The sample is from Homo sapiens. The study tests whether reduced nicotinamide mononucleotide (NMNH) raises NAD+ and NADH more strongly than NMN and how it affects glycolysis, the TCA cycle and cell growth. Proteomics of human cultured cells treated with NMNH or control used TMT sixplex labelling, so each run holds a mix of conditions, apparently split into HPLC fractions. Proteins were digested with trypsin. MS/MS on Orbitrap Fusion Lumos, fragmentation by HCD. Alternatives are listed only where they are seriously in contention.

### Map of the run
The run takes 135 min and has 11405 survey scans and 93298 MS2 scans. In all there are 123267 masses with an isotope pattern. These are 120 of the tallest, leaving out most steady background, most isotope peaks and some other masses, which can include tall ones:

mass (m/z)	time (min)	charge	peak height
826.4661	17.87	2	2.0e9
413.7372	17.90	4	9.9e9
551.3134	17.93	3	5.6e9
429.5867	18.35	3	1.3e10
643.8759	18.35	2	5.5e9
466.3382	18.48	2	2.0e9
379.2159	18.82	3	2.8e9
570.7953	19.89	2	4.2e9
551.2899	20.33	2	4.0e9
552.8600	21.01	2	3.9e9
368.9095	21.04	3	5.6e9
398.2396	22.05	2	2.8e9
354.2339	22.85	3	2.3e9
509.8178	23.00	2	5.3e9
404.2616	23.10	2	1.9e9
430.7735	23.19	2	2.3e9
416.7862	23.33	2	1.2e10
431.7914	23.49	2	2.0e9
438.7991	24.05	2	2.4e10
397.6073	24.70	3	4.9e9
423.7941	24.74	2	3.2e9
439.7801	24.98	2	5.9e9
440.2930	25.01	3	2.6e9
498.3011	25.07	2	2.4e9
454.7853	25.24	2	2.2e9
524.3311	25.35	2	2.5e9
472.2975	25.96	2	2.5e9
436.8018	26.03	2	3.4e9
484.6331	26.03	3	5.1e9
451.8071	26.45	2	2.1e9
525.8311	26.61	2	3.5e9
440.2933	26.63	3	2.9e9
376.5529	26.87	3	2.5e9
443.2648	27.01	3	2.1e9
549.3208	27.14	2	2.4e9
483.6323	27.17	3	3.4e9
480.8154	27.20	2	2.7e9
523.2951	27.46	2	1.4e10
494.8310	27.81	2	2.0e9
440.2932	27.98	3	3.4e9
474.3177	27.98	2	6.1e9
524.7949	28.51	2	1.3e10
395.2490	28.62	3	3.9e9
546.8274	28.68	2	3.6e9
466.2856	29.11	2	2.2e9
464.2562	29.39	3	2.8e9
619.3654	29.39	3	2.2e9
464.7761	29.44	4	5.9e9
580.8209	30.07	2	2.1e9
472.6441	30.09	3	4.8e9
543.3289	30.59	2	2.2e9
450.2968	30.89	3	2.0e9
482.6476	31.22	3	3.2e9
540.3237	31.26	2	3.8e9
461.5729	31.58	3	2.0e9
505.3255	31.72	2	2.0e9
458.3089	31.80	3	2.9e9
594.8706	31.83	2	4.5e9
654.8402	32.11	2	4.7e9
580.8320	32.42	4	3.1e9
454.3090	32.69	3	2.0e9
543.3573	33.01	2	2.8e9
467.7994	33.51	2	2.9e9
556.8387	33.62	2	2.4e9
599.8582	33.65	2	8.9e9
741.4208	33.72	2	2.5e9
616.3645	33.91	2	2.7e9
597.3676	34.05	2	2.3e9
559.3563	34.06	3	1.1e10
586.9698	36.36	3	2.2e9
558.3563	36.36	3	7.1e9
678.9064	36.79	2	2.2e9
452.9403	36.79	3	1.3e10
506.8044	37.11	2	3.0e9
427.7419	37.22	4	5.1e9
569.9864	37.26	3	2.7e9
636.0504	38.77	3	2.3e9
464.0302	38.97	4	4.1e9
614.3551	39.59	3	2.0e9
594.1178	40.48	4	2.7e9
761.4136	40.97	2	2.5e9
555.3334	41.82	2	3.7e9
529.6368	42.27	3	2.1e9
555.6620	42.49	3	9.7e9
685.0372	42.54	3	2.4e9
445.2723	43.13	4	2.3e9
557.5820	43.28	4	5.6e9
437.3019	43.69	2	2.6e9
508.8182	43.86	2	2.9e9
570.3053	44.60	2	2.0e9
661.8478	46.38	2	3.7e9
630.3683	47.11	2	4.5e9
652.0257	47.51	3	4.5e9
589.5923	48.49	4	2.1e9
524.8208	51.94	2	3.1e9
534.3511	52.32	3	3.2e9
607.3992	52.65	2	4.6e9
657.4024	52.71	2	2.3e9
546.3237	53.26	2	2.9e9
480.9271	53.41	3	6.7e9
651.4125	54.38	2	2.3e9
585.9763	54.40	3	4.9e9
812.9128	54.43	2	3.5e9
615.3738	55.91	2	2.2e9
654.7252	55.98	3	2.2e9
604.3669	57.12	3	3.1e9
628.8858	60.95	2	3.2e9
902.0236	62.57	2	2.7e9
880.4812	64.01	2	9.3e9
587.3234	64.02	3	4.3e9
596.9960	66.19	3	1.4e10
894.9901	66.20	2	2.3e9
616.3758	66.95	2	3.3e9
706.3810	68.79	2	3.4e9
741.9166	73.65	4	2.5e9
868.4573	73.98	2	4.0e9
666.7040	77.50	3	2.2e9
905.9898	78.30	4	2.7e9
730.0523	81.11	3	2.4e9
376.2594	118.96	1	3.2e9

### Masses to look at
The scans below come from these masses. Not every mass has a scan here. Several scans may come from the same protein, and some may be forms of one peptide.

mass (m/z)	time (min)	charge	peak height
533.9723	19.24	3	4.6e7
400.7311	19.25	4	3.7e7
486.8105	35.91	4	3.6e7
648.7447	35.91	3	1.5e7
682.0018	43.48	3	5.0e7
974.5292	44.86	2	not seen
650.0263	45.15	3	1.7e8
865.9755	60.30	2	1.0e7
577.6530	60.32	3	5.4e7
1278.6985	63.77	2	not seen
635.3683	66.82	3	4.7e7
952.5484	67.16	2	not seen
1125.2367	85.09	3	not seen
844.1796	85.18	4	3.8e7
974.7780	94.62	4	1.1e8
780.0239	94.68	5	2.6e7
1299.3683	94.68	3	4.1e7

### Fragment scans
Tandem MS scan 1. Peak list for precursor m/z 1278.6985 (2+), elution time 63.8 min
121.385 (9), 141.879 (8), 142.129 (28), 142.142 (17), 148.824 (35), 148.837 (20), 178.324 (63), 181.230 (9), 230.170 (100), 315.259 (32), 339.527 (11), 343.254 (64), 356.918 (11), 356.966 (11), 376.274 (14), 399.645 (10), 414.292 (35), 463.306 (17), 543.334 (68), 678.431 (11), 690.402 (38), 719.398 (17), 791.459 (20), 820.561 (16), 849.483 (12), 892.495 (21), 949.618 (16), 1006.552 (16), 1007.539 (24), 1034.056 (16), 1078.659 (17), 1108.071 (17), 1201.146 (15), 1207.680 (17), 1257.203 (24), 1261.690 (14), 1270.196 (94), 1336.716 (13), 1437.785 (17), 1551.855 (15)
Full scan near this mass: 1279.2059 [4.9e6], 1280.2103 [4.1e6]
Match: [TMT6plex]-IAEFTTNLTEEEEK[TMT6plex]SK[TMT6plex], very high
Annotated peaks:
230.170: whole tag
1270.196: precursor-NH3++
543.334: b3+
343.254: b1+
690.402: b4+
414.292: b2+
315.259: a1+
1007.539: y13++
892.495: b6+
791.459: b5+
1437.785: y8+
463.306: y2+
1078.659: y5+
719.398: y8++
1207.680: y6+
820.561: y3+
949.618: y4+
1006.552: b7+
376.274: y1+
1336.716: y7+

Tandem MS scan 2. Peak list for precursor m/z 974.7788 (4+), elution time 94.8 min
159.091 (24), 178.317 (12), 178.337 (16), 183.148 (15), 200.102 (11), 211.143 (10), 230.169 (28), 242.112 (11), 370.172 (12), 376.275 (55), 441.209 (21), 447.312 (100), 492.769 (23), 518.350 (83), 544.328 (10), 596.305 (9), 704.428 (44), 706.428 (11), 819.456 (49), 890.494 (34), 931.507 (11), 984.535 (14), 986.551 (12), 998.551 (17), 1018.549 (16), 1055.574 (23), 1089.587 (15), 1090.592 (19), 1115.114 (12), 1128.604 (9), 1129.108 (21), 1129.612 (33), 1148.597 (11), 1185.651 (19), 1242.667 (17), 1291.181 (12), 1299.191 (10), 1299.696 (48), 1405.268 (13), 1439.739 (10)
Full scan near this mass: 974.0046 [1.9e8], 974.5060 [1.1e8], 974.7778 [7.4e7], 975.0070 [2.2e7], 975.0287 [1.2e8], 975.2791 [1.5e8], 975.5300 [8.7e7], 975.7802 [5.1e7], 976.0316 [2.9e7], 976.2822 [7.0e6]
Match: [Acetyl]-AQQAADK[TMT6plex]YLYVDK[TMT6plex]NFINNPLAQADWAAK[TMT6plex], very high
Annotated peaks:
447.312: y2+
518.350: y3+
376.275: y1+
819.456: y5+
704.428: y4+
890.494: y6+
1129.612: b15++ M+2
230.169: whole tag
159.091: imm. W
492.769: b7++
1129.108: b15++ M+1
441.209: b4+
1185.651: y9-NH3+
1090.592: y8+ M+1
1242.667: b9-H2O+
1018.549: y7+
1089.587: y8+
183.148: internal-PL-CO
984.535: b7+
370.172: b3+
200.102: internal-QA
242.112: b2+
544.328: internal-ADK[TMT6plex]
211.143: internal-PL
1299.191: b18++
596.305: internal-PLAQAD
1128.604: b15++

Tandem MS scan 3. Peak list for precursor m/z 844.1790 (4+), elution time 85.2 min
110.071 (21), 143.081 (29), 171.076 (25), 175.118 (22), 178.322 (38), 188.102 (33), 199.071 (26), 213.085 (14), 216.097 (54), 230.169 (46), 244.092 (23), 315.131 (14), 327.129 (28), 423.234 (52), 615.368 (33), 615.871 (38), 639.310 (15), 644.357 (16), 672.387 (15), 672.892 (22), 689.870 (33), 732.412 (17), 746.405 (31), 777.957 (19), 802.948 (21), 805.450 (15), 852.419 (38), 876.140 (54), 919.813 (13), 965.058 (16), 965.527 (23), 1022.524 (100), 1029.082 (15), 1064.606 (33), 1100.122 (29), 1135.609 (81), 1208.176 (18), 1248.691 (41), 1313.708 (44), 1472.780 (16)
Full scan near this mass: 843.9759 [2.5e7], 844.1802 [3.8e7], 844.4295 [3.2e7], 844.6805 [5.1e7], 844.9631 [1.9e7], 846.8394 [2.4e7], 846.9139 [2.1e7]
Match: NTDQASMPDNTAAQK[TMT6plex]VSHLLGINVTDFTR, very high
Annotated peaks:
1022.524: y9+
1135.609: y10+
876.140: y22+++
216.097: b2+
423.234: y3+
230.169: whole tag
1313.708: y22++
1248.691: y11+
852.419: y7+
1064.606: y17++
188.102: a2+
1100.122: y18++
143.081: internal-AA
327.129: internal-PDN
199.071: b2-NH3+
244.092: internal-DQ
175.118: y1+
110.071: imm. H
965.058: y15++
1472.780: y13+
805.450: y20+++
639.310: y5+
1029.082: y16++
213.085: internal-PD
315.131: internal-DQA
919.813: y23+++

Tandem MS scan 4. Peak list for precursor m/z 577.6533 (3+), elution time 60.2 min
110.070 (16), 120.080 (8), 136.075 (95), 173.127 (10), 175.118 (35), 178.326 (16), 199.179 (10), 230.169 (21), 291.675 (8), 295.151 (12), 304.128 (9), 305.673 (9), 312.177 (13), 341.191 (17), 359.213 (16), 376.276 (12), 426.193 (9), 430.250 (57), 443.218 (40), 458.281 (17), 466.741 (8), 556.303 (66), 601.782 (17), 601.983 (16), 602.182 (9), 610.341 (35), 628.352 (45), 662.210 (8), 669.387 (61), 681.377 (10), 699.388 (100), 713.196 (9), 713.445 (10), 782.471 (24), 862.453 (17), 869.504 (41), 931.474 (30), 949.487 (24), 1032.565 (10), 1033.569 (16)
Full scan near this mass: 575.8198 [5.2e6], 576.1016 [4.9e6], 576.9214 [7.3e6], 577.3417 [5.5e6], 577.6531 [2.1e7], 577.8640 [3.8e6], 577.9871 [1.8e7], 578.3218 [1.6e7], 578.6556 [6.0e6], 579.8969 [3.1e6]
Match: [TMT6plex]-EAPTAYSLLIMHR, very high
Annotated peaks:
699.388: b5+
136.075: imm. Y
556.303: y4+
669.387: y5+
430.250: b2+
628.352: b4+
869.504: y7+
443.218: y3+
175.118: y1+
610.341: b4-H2O+
931.474: b7-H2O+
782.471: y6+
949.487: b7+
230.169: whole tag
862.453: b6+
359.213: b1+
110.070: imm. H
312.177: y2+
295.151: y2-NH3+
681.377: b5-H2O+
1032.565: y8+
426.193: y3-NH3+

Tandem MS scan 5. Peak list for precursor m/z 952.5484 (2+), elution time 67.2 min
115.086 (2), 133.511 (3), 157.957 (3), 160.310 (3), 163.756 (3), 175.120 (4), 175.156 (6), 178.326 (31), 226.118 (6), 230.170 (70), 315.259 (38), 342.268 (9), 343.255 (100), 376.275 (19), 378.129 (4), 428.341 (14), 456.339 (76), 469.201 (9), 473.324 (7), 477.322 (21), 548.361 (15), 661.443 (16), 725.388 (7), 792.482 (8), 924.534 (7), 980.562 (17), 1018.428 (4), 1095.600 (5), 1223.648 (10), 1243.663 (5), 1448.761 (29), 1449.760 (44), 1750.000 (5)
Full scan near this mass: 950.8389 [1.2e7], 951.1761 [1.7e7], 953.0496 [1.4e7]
Match: [TMT6plex]-IIPQGADSTMLATK[TMT6plex], very high
Annotated peaks:
343.255: b1+
456.339: b2+
230.170: whole tag
1449.760: y12+ M+1
315.259: a1+
1448.761: y12+
477.322: y2+
376.275: y1+
980.562: y7+
661.443: y4+
548.361: y3+
428.341: a2+
1223.648: y10+
469.201: internal-PQGAD
792.482: y5+
924.534: b7+
226.118: internal-PQ
1095.600: y8+
1243.663: b10+

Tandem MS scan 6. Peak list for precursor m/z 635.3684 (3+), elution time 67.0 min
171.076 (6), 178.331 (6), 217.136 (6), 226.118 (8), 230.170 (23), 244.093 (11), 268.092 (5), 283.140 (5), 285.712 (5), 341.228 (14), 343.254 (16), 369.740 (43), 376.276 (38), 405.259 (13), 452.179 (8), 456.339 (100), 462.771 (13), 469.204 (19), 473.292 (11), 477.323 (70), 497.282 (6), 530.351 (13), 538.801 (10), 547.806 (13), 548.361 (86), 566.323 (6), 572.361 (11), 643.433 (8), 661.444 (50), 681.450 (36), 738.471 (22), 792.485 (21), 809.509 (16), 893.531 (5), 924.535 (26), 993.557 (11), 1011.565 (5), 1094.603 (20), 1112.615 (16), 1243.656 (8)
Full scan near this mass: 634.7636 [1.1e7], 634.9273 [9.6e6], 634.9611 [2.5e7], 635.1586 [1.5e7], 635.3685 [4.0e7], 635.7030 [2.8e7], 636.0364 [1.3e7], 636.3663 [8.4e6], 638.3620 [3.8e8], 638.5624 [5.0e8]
The same neutral mass as scan 5, in a different charge state and at about the same time. Shared peaks include scan 5's b2+, b7+, b10+, y1+, y2+, y3+, y4+ and y5+.
Match: [TMT6plex]-IIPQGADSTMLATK[TMT6plex], very high
Annotated peaks:
456.339: b2+
548.361: y3+
477.323: y2+
661.444: y4+
376.276: y1+
681.450: b4+
924.535: b7+
230.170: whole tag
738.471: b5+
792.485: y5+
1094.603: b9-H2O+
469.204: internal-PQGAD
809.509: b6+
1112.615: b9+
343.254: b1+
530.351: y3-H2O+
993.557: b8-H2O+
244.093: internal-GAD
643.433: y4-H2O+
1243.656: b10+
226.118: internal-PQ
1011.565: b8+
283.140: internal-PQG
893.531: y6+

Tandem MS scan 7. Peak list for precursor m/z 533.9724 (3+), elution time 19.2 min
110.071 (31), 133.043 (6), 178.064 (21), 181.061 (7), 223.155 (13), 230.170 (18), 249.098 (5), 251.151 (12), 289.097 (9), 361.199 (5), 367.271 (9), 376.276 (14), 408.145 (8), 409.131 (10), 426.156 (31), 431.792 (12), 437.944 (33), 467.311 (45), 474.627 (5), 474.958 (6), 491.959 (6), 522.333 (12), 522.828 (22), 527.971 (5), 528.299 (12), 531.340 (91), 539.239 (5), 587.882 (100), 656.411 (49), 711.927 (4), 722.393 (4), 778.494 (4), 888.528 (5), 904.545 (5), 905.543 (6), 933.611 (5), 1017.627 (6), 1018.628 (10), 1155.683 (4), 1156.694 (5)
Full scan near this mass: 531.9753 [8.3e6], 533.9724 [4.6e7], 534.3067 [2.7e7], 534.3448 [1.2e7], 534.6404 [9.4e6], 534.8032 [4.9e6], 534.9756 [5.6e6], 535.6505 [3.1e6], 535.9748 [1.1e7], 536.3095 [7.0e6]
Match: C[Carbamidomethyl]QHLQAEK[TMT6plex]K[TMT6plex], very high
Annotated peaks:
587.882: y6++
531.340: y5++
656.411: y7++
467.311: y4++
437.944: y7+++
426.156: b3+
110.071: imm. H
522.828: y5-NH3++
230.170: whole tag
376.276: y1+
223.155: internal-HL-CO
528.299: precursor-NH3+++
251.151: internal-HL
431.792: y3++
522.333: y5-H2O++
409.131: b3-NH3+
367.271: y2++
289.097: b2+
408.145: b3-H2O+
133.043: a1+
527.971: precursor-H2O+++
539.239: b4+
933.611: y4+
711.927: y8-NH3++

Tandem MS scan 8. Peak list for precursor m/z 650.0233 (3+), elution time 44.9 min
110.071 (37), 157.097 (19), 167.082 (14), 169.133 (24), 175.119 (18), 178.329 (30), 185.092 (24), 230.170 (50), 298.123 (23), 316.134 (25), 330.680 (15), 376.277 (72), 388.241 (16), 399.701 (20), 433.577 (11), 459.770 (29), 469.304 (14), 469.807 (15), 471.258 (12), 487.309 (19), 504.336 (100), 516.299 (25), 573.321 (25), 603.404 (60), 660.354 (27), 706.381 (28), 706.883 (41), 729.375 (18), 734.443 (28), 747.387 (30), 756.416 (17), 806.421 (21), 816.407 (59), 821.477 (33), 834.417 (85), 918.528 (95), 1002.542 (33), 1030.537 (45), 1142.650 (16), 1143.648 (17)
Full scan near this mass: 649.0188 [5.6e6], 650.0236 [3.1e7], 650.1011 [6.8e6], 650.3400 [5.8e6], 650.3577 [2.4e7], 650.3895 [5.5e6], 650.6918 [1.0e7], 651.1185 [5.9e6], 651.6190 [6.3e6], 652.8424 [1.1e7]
Match: [TMT6plex]-SAQGSSSPVPSMVQK[TMT6plex], very high
Annotated peaks:
504.336: y2+
918.528: y6+
834.417: b7+
376.277: y1+
603.404: y3+
816.407: b7-H2O+
230.170: whole tag
1030.537: b9+
1002.542: a9+
821.477: y5+
747.387: b6+
459.770: y6++
734.443: y4+
660.354: b5+
516.299: b3+
573.321: b4+
316.134: internal-PSM
185.092: internal-SP
298.123: internal-PSM-H2O
806.421: a7+
157.097: internal-SP-CO
487.309: y2-NH3+
729.375: b6-H2O+
388.241: b2+
167.082: internal-SP-H2O

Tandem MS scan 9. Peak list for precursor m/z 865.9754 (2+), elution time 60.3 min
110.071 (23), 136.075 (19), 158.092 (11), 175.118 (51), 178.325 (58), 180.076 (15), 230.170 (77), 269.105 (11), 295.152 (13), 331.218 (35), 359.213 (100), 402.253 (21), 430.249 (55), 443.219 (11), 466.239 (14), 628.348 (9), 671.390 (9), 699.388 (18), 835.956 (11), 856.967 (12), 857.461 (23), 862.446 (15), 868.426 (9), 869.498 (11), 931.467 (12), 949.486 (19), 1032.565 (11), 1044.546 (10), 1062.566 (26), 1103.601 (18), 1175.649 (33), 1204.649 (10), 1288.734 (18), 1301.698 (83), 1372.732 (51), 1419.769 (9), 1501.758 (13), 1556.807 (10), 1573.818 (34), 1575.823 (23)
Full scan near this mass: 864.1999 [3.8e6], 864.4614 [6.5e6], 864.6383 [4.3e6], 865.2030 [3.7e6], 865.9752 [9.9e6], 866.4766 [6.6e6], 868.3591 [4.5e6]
The same neutral mass as scan 4, in a different charge state and at about the same time. The peaks in common include scan 4's b4+, b5+, b6+, b7+, y1+, y3+, y7+ and y8+.
Match: [TMT6plex]-EAPTAYSLLIMHR, very high
Annotated peaks:
359.213: b1+
1301.698: y11+
230.170: whole tag
430.249: b2+
1372.732: y12+
175.118: y1+
331.218: a1+
1175.649: b9+
1062.566: b8+
110.071: imm. H
857.461: precursor-NH3++
402.253: a2+
949.486: b7+
136.075: imm. Y
1288.734: b10+
1103.601: y9+
699.388: b5+
862.446: b6+
295.152: y2-NH3+
856.967: precursor-H2O++
931.467: b7-H2O+
443.219: y3+
1032.565: y8+
869.498: y7+
269.105: internal-MH
158.092: y1-NH3+
1204.649: y10+
1044.546: b8-H2O+
628.348: b4+
1419.769: b11+
671.390: a5+

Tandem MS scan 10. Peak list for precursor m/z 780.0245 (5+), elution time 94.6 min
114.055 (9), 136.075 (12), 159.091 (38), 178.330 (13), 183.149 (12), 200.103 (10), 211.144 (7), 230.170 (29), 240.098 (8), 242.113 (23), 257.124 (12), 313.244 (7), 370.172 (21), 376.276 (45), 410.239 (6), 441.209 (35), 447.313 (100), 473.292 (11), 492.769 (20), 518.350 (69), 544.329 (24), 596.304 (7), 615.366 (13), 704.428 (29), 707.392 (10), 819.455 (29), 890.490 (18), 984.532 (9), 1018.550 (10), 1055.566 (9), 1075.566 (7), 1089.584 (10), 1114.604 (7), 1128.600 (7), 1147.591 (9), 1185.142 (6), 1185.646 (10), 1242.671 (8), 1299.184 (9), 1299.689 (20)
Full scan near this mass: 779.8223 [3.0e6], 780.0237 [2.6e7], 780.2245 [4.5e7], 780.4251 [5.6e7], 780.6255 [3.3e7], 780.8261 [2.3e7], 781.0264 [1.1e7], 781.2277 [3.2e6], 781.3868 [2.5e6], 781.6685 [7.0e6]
Same neutral mass as scan 2, in a different charge state and at about the same time. Recurring here: scan 2's y1+, y2+, y3+, y4+, y5+, y6+, y7+ and y8+.
Match: [Acetyl]-AQQAADK[TMT6plex]YLYVDK[TMT6plex]NFINNPLAQADWAAK[TMT6plex], very high
Annotated peaks:
447.313: y2+
518.350: y3+
376.276: y1+
159.091: imm. W
441.209: b4+
704.428: y4+
230.170: whole tag
819.455: y5+
544.329: internal-ADK[TMT6plex]
242.113: b2+
370.172: b3+
492.769: b7++
1299.689: b18++ M+1
890.490: y6+
615.366: internal-AADK[TMT6plex]
257.124: internal-QQ
136.075: imm. Y
183.149: internal-PL-CO
473.292: internal-DK[TMT6plex]
1089.584: y8+
1185.646: y9-NH3+
1018.550: y7+
200.103: internal-QA
707.392: y11++
1299.184: b18++
984.532: b7+
1147.591: b8+
114.055: b1+
1242.671: b9-H2O+
1128.600: b15++
211.144: internal-PL
596.304: internal-PLAQAD
410.239: internal-PLAQ
1185.142: b16++

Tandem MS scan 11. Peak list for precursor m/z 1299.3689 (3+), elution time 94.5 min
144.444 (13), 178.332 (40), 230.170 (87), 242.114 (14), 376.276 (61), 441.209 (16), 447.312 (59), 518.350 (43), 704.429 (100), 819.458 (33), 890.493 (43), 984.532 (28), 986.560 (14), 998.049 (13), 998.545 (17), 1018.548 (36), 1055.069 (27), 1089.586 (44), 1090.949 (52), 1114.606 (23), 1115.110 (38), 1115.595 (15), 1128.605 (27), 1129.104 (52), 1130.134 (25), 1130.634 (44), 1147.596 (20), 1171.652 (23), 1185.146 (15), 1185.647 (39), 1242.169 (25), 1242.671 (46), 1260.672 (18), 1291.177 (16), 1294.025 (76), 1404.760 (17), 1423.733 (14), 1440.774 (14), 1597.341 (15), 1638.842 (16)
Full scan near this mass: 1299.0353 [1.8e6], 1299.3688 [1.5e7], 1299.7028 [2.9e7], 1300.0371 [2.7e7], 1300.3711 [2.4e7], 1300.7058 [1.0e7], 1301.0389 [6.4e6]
The same neutral mass as scan 2, at another charge and at about the same time. Recurring here: scan 2's y1+, y2+, y3+, y4+, y5+, y6+, y7+ and y8+.
Match: [Acetyl]-AQQAADK[TMT6plex]YLYVDK[TMT6plex]NFINNPLAQADWAAK[TMT6plex], very high
Annotated peaks:
704.429: y4+
230.170: whole tag
376.276: y1+
447.312: y2+
1129.104: b15++ M+1
1242.671: b9-H2O+
1130.634: y16++ M+1
1089.586: y8+
890.493: y6+
518.350: y3+
1185.647: y9-NH3+
1018.548: y7+
819.458: y5+
984.532: b7+
1055.069: b14++
1128.605: b15++
1130.134: y16++
1242.169: b17++
1147.596: b8+
1260.672: b9+
998.545: b13++ M+1
441.209: b4+
1185.146: b16++
242.114: b2+
1423.733: b10+
998.049: b13++

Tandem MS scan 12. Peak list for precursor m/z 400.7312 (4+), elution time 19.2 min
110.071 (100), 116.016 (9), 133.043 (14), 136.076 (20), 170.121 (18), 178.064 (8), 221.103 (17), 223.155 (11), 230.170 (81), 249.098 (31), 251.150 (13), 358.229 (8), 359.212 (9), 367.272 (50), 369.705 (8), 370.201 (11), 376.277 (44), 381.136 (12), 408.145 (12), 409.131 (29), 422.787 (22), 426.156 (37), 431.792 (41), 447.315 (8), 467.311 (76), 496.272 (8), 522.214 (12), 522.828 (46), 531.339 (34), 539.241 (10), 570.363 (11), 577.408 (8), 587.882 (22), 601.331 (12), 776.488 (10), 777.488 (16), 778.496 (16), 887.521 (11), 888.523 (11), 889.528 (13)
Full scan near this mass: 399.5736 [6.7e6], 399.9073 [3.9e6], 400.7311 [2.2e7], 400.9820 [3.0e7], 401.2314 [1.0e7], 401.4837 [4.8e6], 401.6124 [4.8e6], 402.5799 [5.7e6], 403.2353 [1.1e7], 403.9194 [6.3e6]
The same neutral mass as scan 7, at another charge and at about the same time. Shared peaks include that scan's b3+, b4+, y1+, y2++, y3++, y4++, y5++ and y6++.
Match: C[Carbamidomethyl]QHLQAEK[TMT6plex]K[TMT6plex], very high
Annotated peaks:
110.071: imm. H
230.170: whole tag
467.311: y4++
367.272: y2++
522.828: y5-NH3++
376.277: y1+
431.792: y3++
426.156: b3+
531.339: y5++
409.131: b3-NH3+
587.882: y6++
422.787: y3-H2O++
133.043: a1+
251.150: internal-HL
522.214: b4-NH3+
408.145: b3-H2O+
223.155: internal-HL-CO
539.241: b4+

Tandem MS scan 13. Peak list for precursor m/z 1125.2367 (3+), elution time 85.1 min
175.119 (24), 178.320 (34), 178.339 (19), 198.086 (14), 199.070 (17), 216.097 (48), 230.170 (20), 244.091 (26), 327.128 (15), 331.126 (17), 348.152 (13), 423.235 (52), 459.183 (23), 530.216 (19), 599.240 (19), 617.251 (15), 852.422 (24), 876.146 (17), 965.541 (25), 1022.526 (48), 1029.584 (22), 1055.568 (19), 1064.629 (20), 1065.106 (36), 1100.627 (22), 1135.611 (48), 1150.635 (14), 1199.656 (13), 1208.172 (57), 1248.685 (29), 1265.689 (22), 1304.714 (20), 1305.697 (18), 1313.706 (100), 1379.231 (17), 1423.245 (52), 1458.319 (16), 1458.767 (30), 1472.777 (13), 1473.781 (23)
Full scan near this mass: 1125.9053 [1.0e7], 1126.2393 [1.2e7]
Same neutral mass as scan 3, at another charge and at about the same time. The peaks in common include that scan's y1+, y3+, y7+, y9+, y10+, y11+, y13+ and y22++.
Match: NTDQASMPDNTAAQK[TMT6plex]VSHLLGINVTDFTR, very high
Annotated peaks:
1313.706: y22++
423.235: y3+
1135.611: y10+
216.097: b2+
1022.526: y9+
1248.685: y11+
244.091: internal-DQ
852.422: y7+
175.119: y1+
459.183: b4+
1473.781: y13+ M+1
230.170: whole tag
1304.714: y22-H2O++
530.216: b5+
599.240: b6-H2O+
1379.231: y23++
199.070: b2-NH3+
331.126: b3+
327.128: internal-PDN
617.251: b6+
1150.635: y19++
198.086: b2-H2O+
1472.777: y13+

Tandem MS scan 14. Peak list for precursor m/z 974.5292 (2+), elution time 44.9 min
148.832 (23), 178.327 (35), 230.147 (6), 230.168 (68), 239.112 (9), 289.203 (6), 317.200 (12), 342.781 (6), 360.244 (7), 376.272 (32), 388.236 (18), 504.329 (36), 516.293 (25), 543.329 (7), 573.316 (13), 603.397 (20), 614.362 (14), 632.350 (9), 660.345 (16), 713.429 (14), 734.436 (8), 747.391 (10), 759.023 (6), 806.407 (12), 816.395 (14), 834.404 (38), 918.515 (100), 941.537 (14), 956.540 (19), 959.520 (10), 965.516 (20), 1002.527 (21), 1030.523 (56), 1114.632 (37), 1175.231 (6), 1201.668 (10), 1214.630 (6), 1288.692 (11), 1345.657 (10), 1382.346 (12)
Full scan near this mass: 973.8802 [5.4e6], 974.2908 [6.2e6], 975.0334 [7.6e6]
Same neutral mass as scan 8, in a different charge state and at about the same time. Shared peaks include that scan's b6+, b7+, b9+, y1+, y2+, y3+, y4+ and y6+.
Match: [TMT6plex]-SAQGSSSPVPSMVQK[TMT6plex], very high
Annotated peaks:
918.515: y6+
230.168: whole tag
1030.523: b9+
834.404: b7+
1114.632: y8+
504.329: y2+
376.272: y1+
516.293: b3+
1002.527: a9+
603.397: y3+
965.516: precursor-H2O++
388.236: b2+
660.345: b5+
816.395: b7-H2O+
573.316: b4+
317.200: b1+
1288.692: y10+
747.391: b6+
1201.668: y9+
1345.657: b12+
632.350: a5+
734.436: y4+
360.244: a2+
1214.630: b11+
289.203: a1+

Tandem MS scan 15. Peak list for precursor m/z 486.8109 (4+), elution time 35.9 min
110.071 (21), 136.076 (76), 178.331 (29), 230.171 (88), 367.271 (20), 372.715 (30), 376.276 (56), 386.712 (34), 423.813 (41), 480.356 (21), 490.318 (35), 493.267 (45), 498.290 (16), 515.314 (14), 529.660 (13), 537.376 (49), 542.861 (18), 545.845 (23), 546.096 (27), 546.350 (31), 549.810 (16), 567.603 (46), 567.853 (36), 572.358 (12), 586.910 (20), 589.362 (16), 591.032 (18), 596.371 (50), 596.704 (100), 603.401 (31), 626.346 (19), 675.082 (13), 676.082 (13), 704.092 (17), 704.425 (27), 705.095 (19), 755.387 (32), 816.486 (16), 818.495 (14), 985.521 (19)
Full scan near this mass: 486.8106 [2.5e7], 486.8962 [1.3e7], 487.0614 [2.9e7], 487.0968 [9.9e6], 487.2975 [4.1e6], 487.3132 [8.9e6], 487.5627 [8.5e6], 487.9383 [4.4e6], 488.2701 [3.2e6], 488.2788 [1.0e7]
Match: [TMT6plex]-REQEVNILK[TMT6plex]K[TMT6plex], very high
Annotated peaks:
230.171: whole tag
376.276: y1+
537.376: y5++
493.267: b6++
423.813: y3++
386.712: b4++
755.387: b4-NH3+
480.356: y4++
367.271: y2++
586.910: y6++
985.521: b6+
626.346: b3-NH3+
549.810: b7++
498.290: b2-NH3+
515.314: b2+

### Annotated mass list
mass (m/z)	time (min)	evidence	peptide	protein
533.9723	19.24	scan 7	C[Carbamidomethyl]QHLQAEK[TMT6plex]K[TMT6plex]	MYH9
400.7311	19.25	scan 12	C[Carbamidomethyl]QHLQAEK[TMT6plex]K[TMT6plex]	MYH9
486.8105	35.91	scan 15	[TMT6plex]-REQEVNILK[TMT6plex]K[TMT6plex]	MYH9
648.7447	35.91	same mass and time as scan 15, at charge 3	[TMT6plex]-REQEVNILK[TMT6plex]K[TMT6plex]	MYH9
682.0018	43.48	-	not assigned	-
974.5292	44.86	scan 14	[TMT6plex]-SAQGSSSPVPSMVQK[TMT6plex]	NUP214
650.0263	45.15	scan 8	[TMT6plex]-SAQGSSSPVPSMVQK[TMT6plex]	NUP214
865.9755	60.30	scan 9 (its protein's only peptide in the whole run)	[TMT6plex]-EAPTAYSLLIMHR	PPAT (rests on one peptide)
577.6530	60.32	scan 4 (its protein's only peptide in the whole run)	[TMT6plex]-EAPTAYSLLIMHR	PPAT (rests on one peptide)
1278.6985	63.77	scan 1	[TMT6plex]-IAEFTTNLTEEEEK[TMT6plex]SK[TMT6plex]	MYH9
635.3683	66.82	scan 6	[TMT6plex]-IIPQGADSTMLATK[TMT6plex]	NUP214
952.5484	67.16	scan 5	[TMT6plex]-IIPQGADSTMLATK[TMT6plex]	NUP214
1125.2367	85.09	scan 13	NTDQASMPDNTAAQK[TMT6plex]VSHLLGINVTDFTR	MYH9
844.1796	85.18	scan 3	NTDQASMPDNTAAQK[TMT6plex]VSHLLGINVTDFTR	MYH9
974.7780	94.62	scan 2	[Acetyl]-AQQAADK[TMT6plex]YLYVDK[TMT6plex]NFINNPLAQADWAAK[TMT6plex]	MYH9
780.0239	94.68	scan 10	[Acetyl]-AQQAADK[TMT6plex]YLYVDK[TMT6plex]NFINNPLAQADWAAK[TMT6plex]	MYH9
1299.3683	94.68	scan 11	[Acetyl]-AQQAADK[TMT6plex]YLYVDK[TMT6plex]NFINNPLAQADWAAK[TMT6plex]	MYH9

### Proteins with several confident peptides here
- Scans 1, 2, 3, 7, 10, 11, 12, 13 and 15: 5 peptides of Myosin-9 (MYH9, P35579). These scans cover residues 2-29, 359-387, 931-939, 1001-1016 and 1165-1174 of its 1960 residues.
- Scans 5, 6, 8 and 14: 2 peptides of Nuclear pore complex protein Nup214 (NUP214, P35658). These scans cover residues 651-665 and 1060-1073 of its 2090 residues.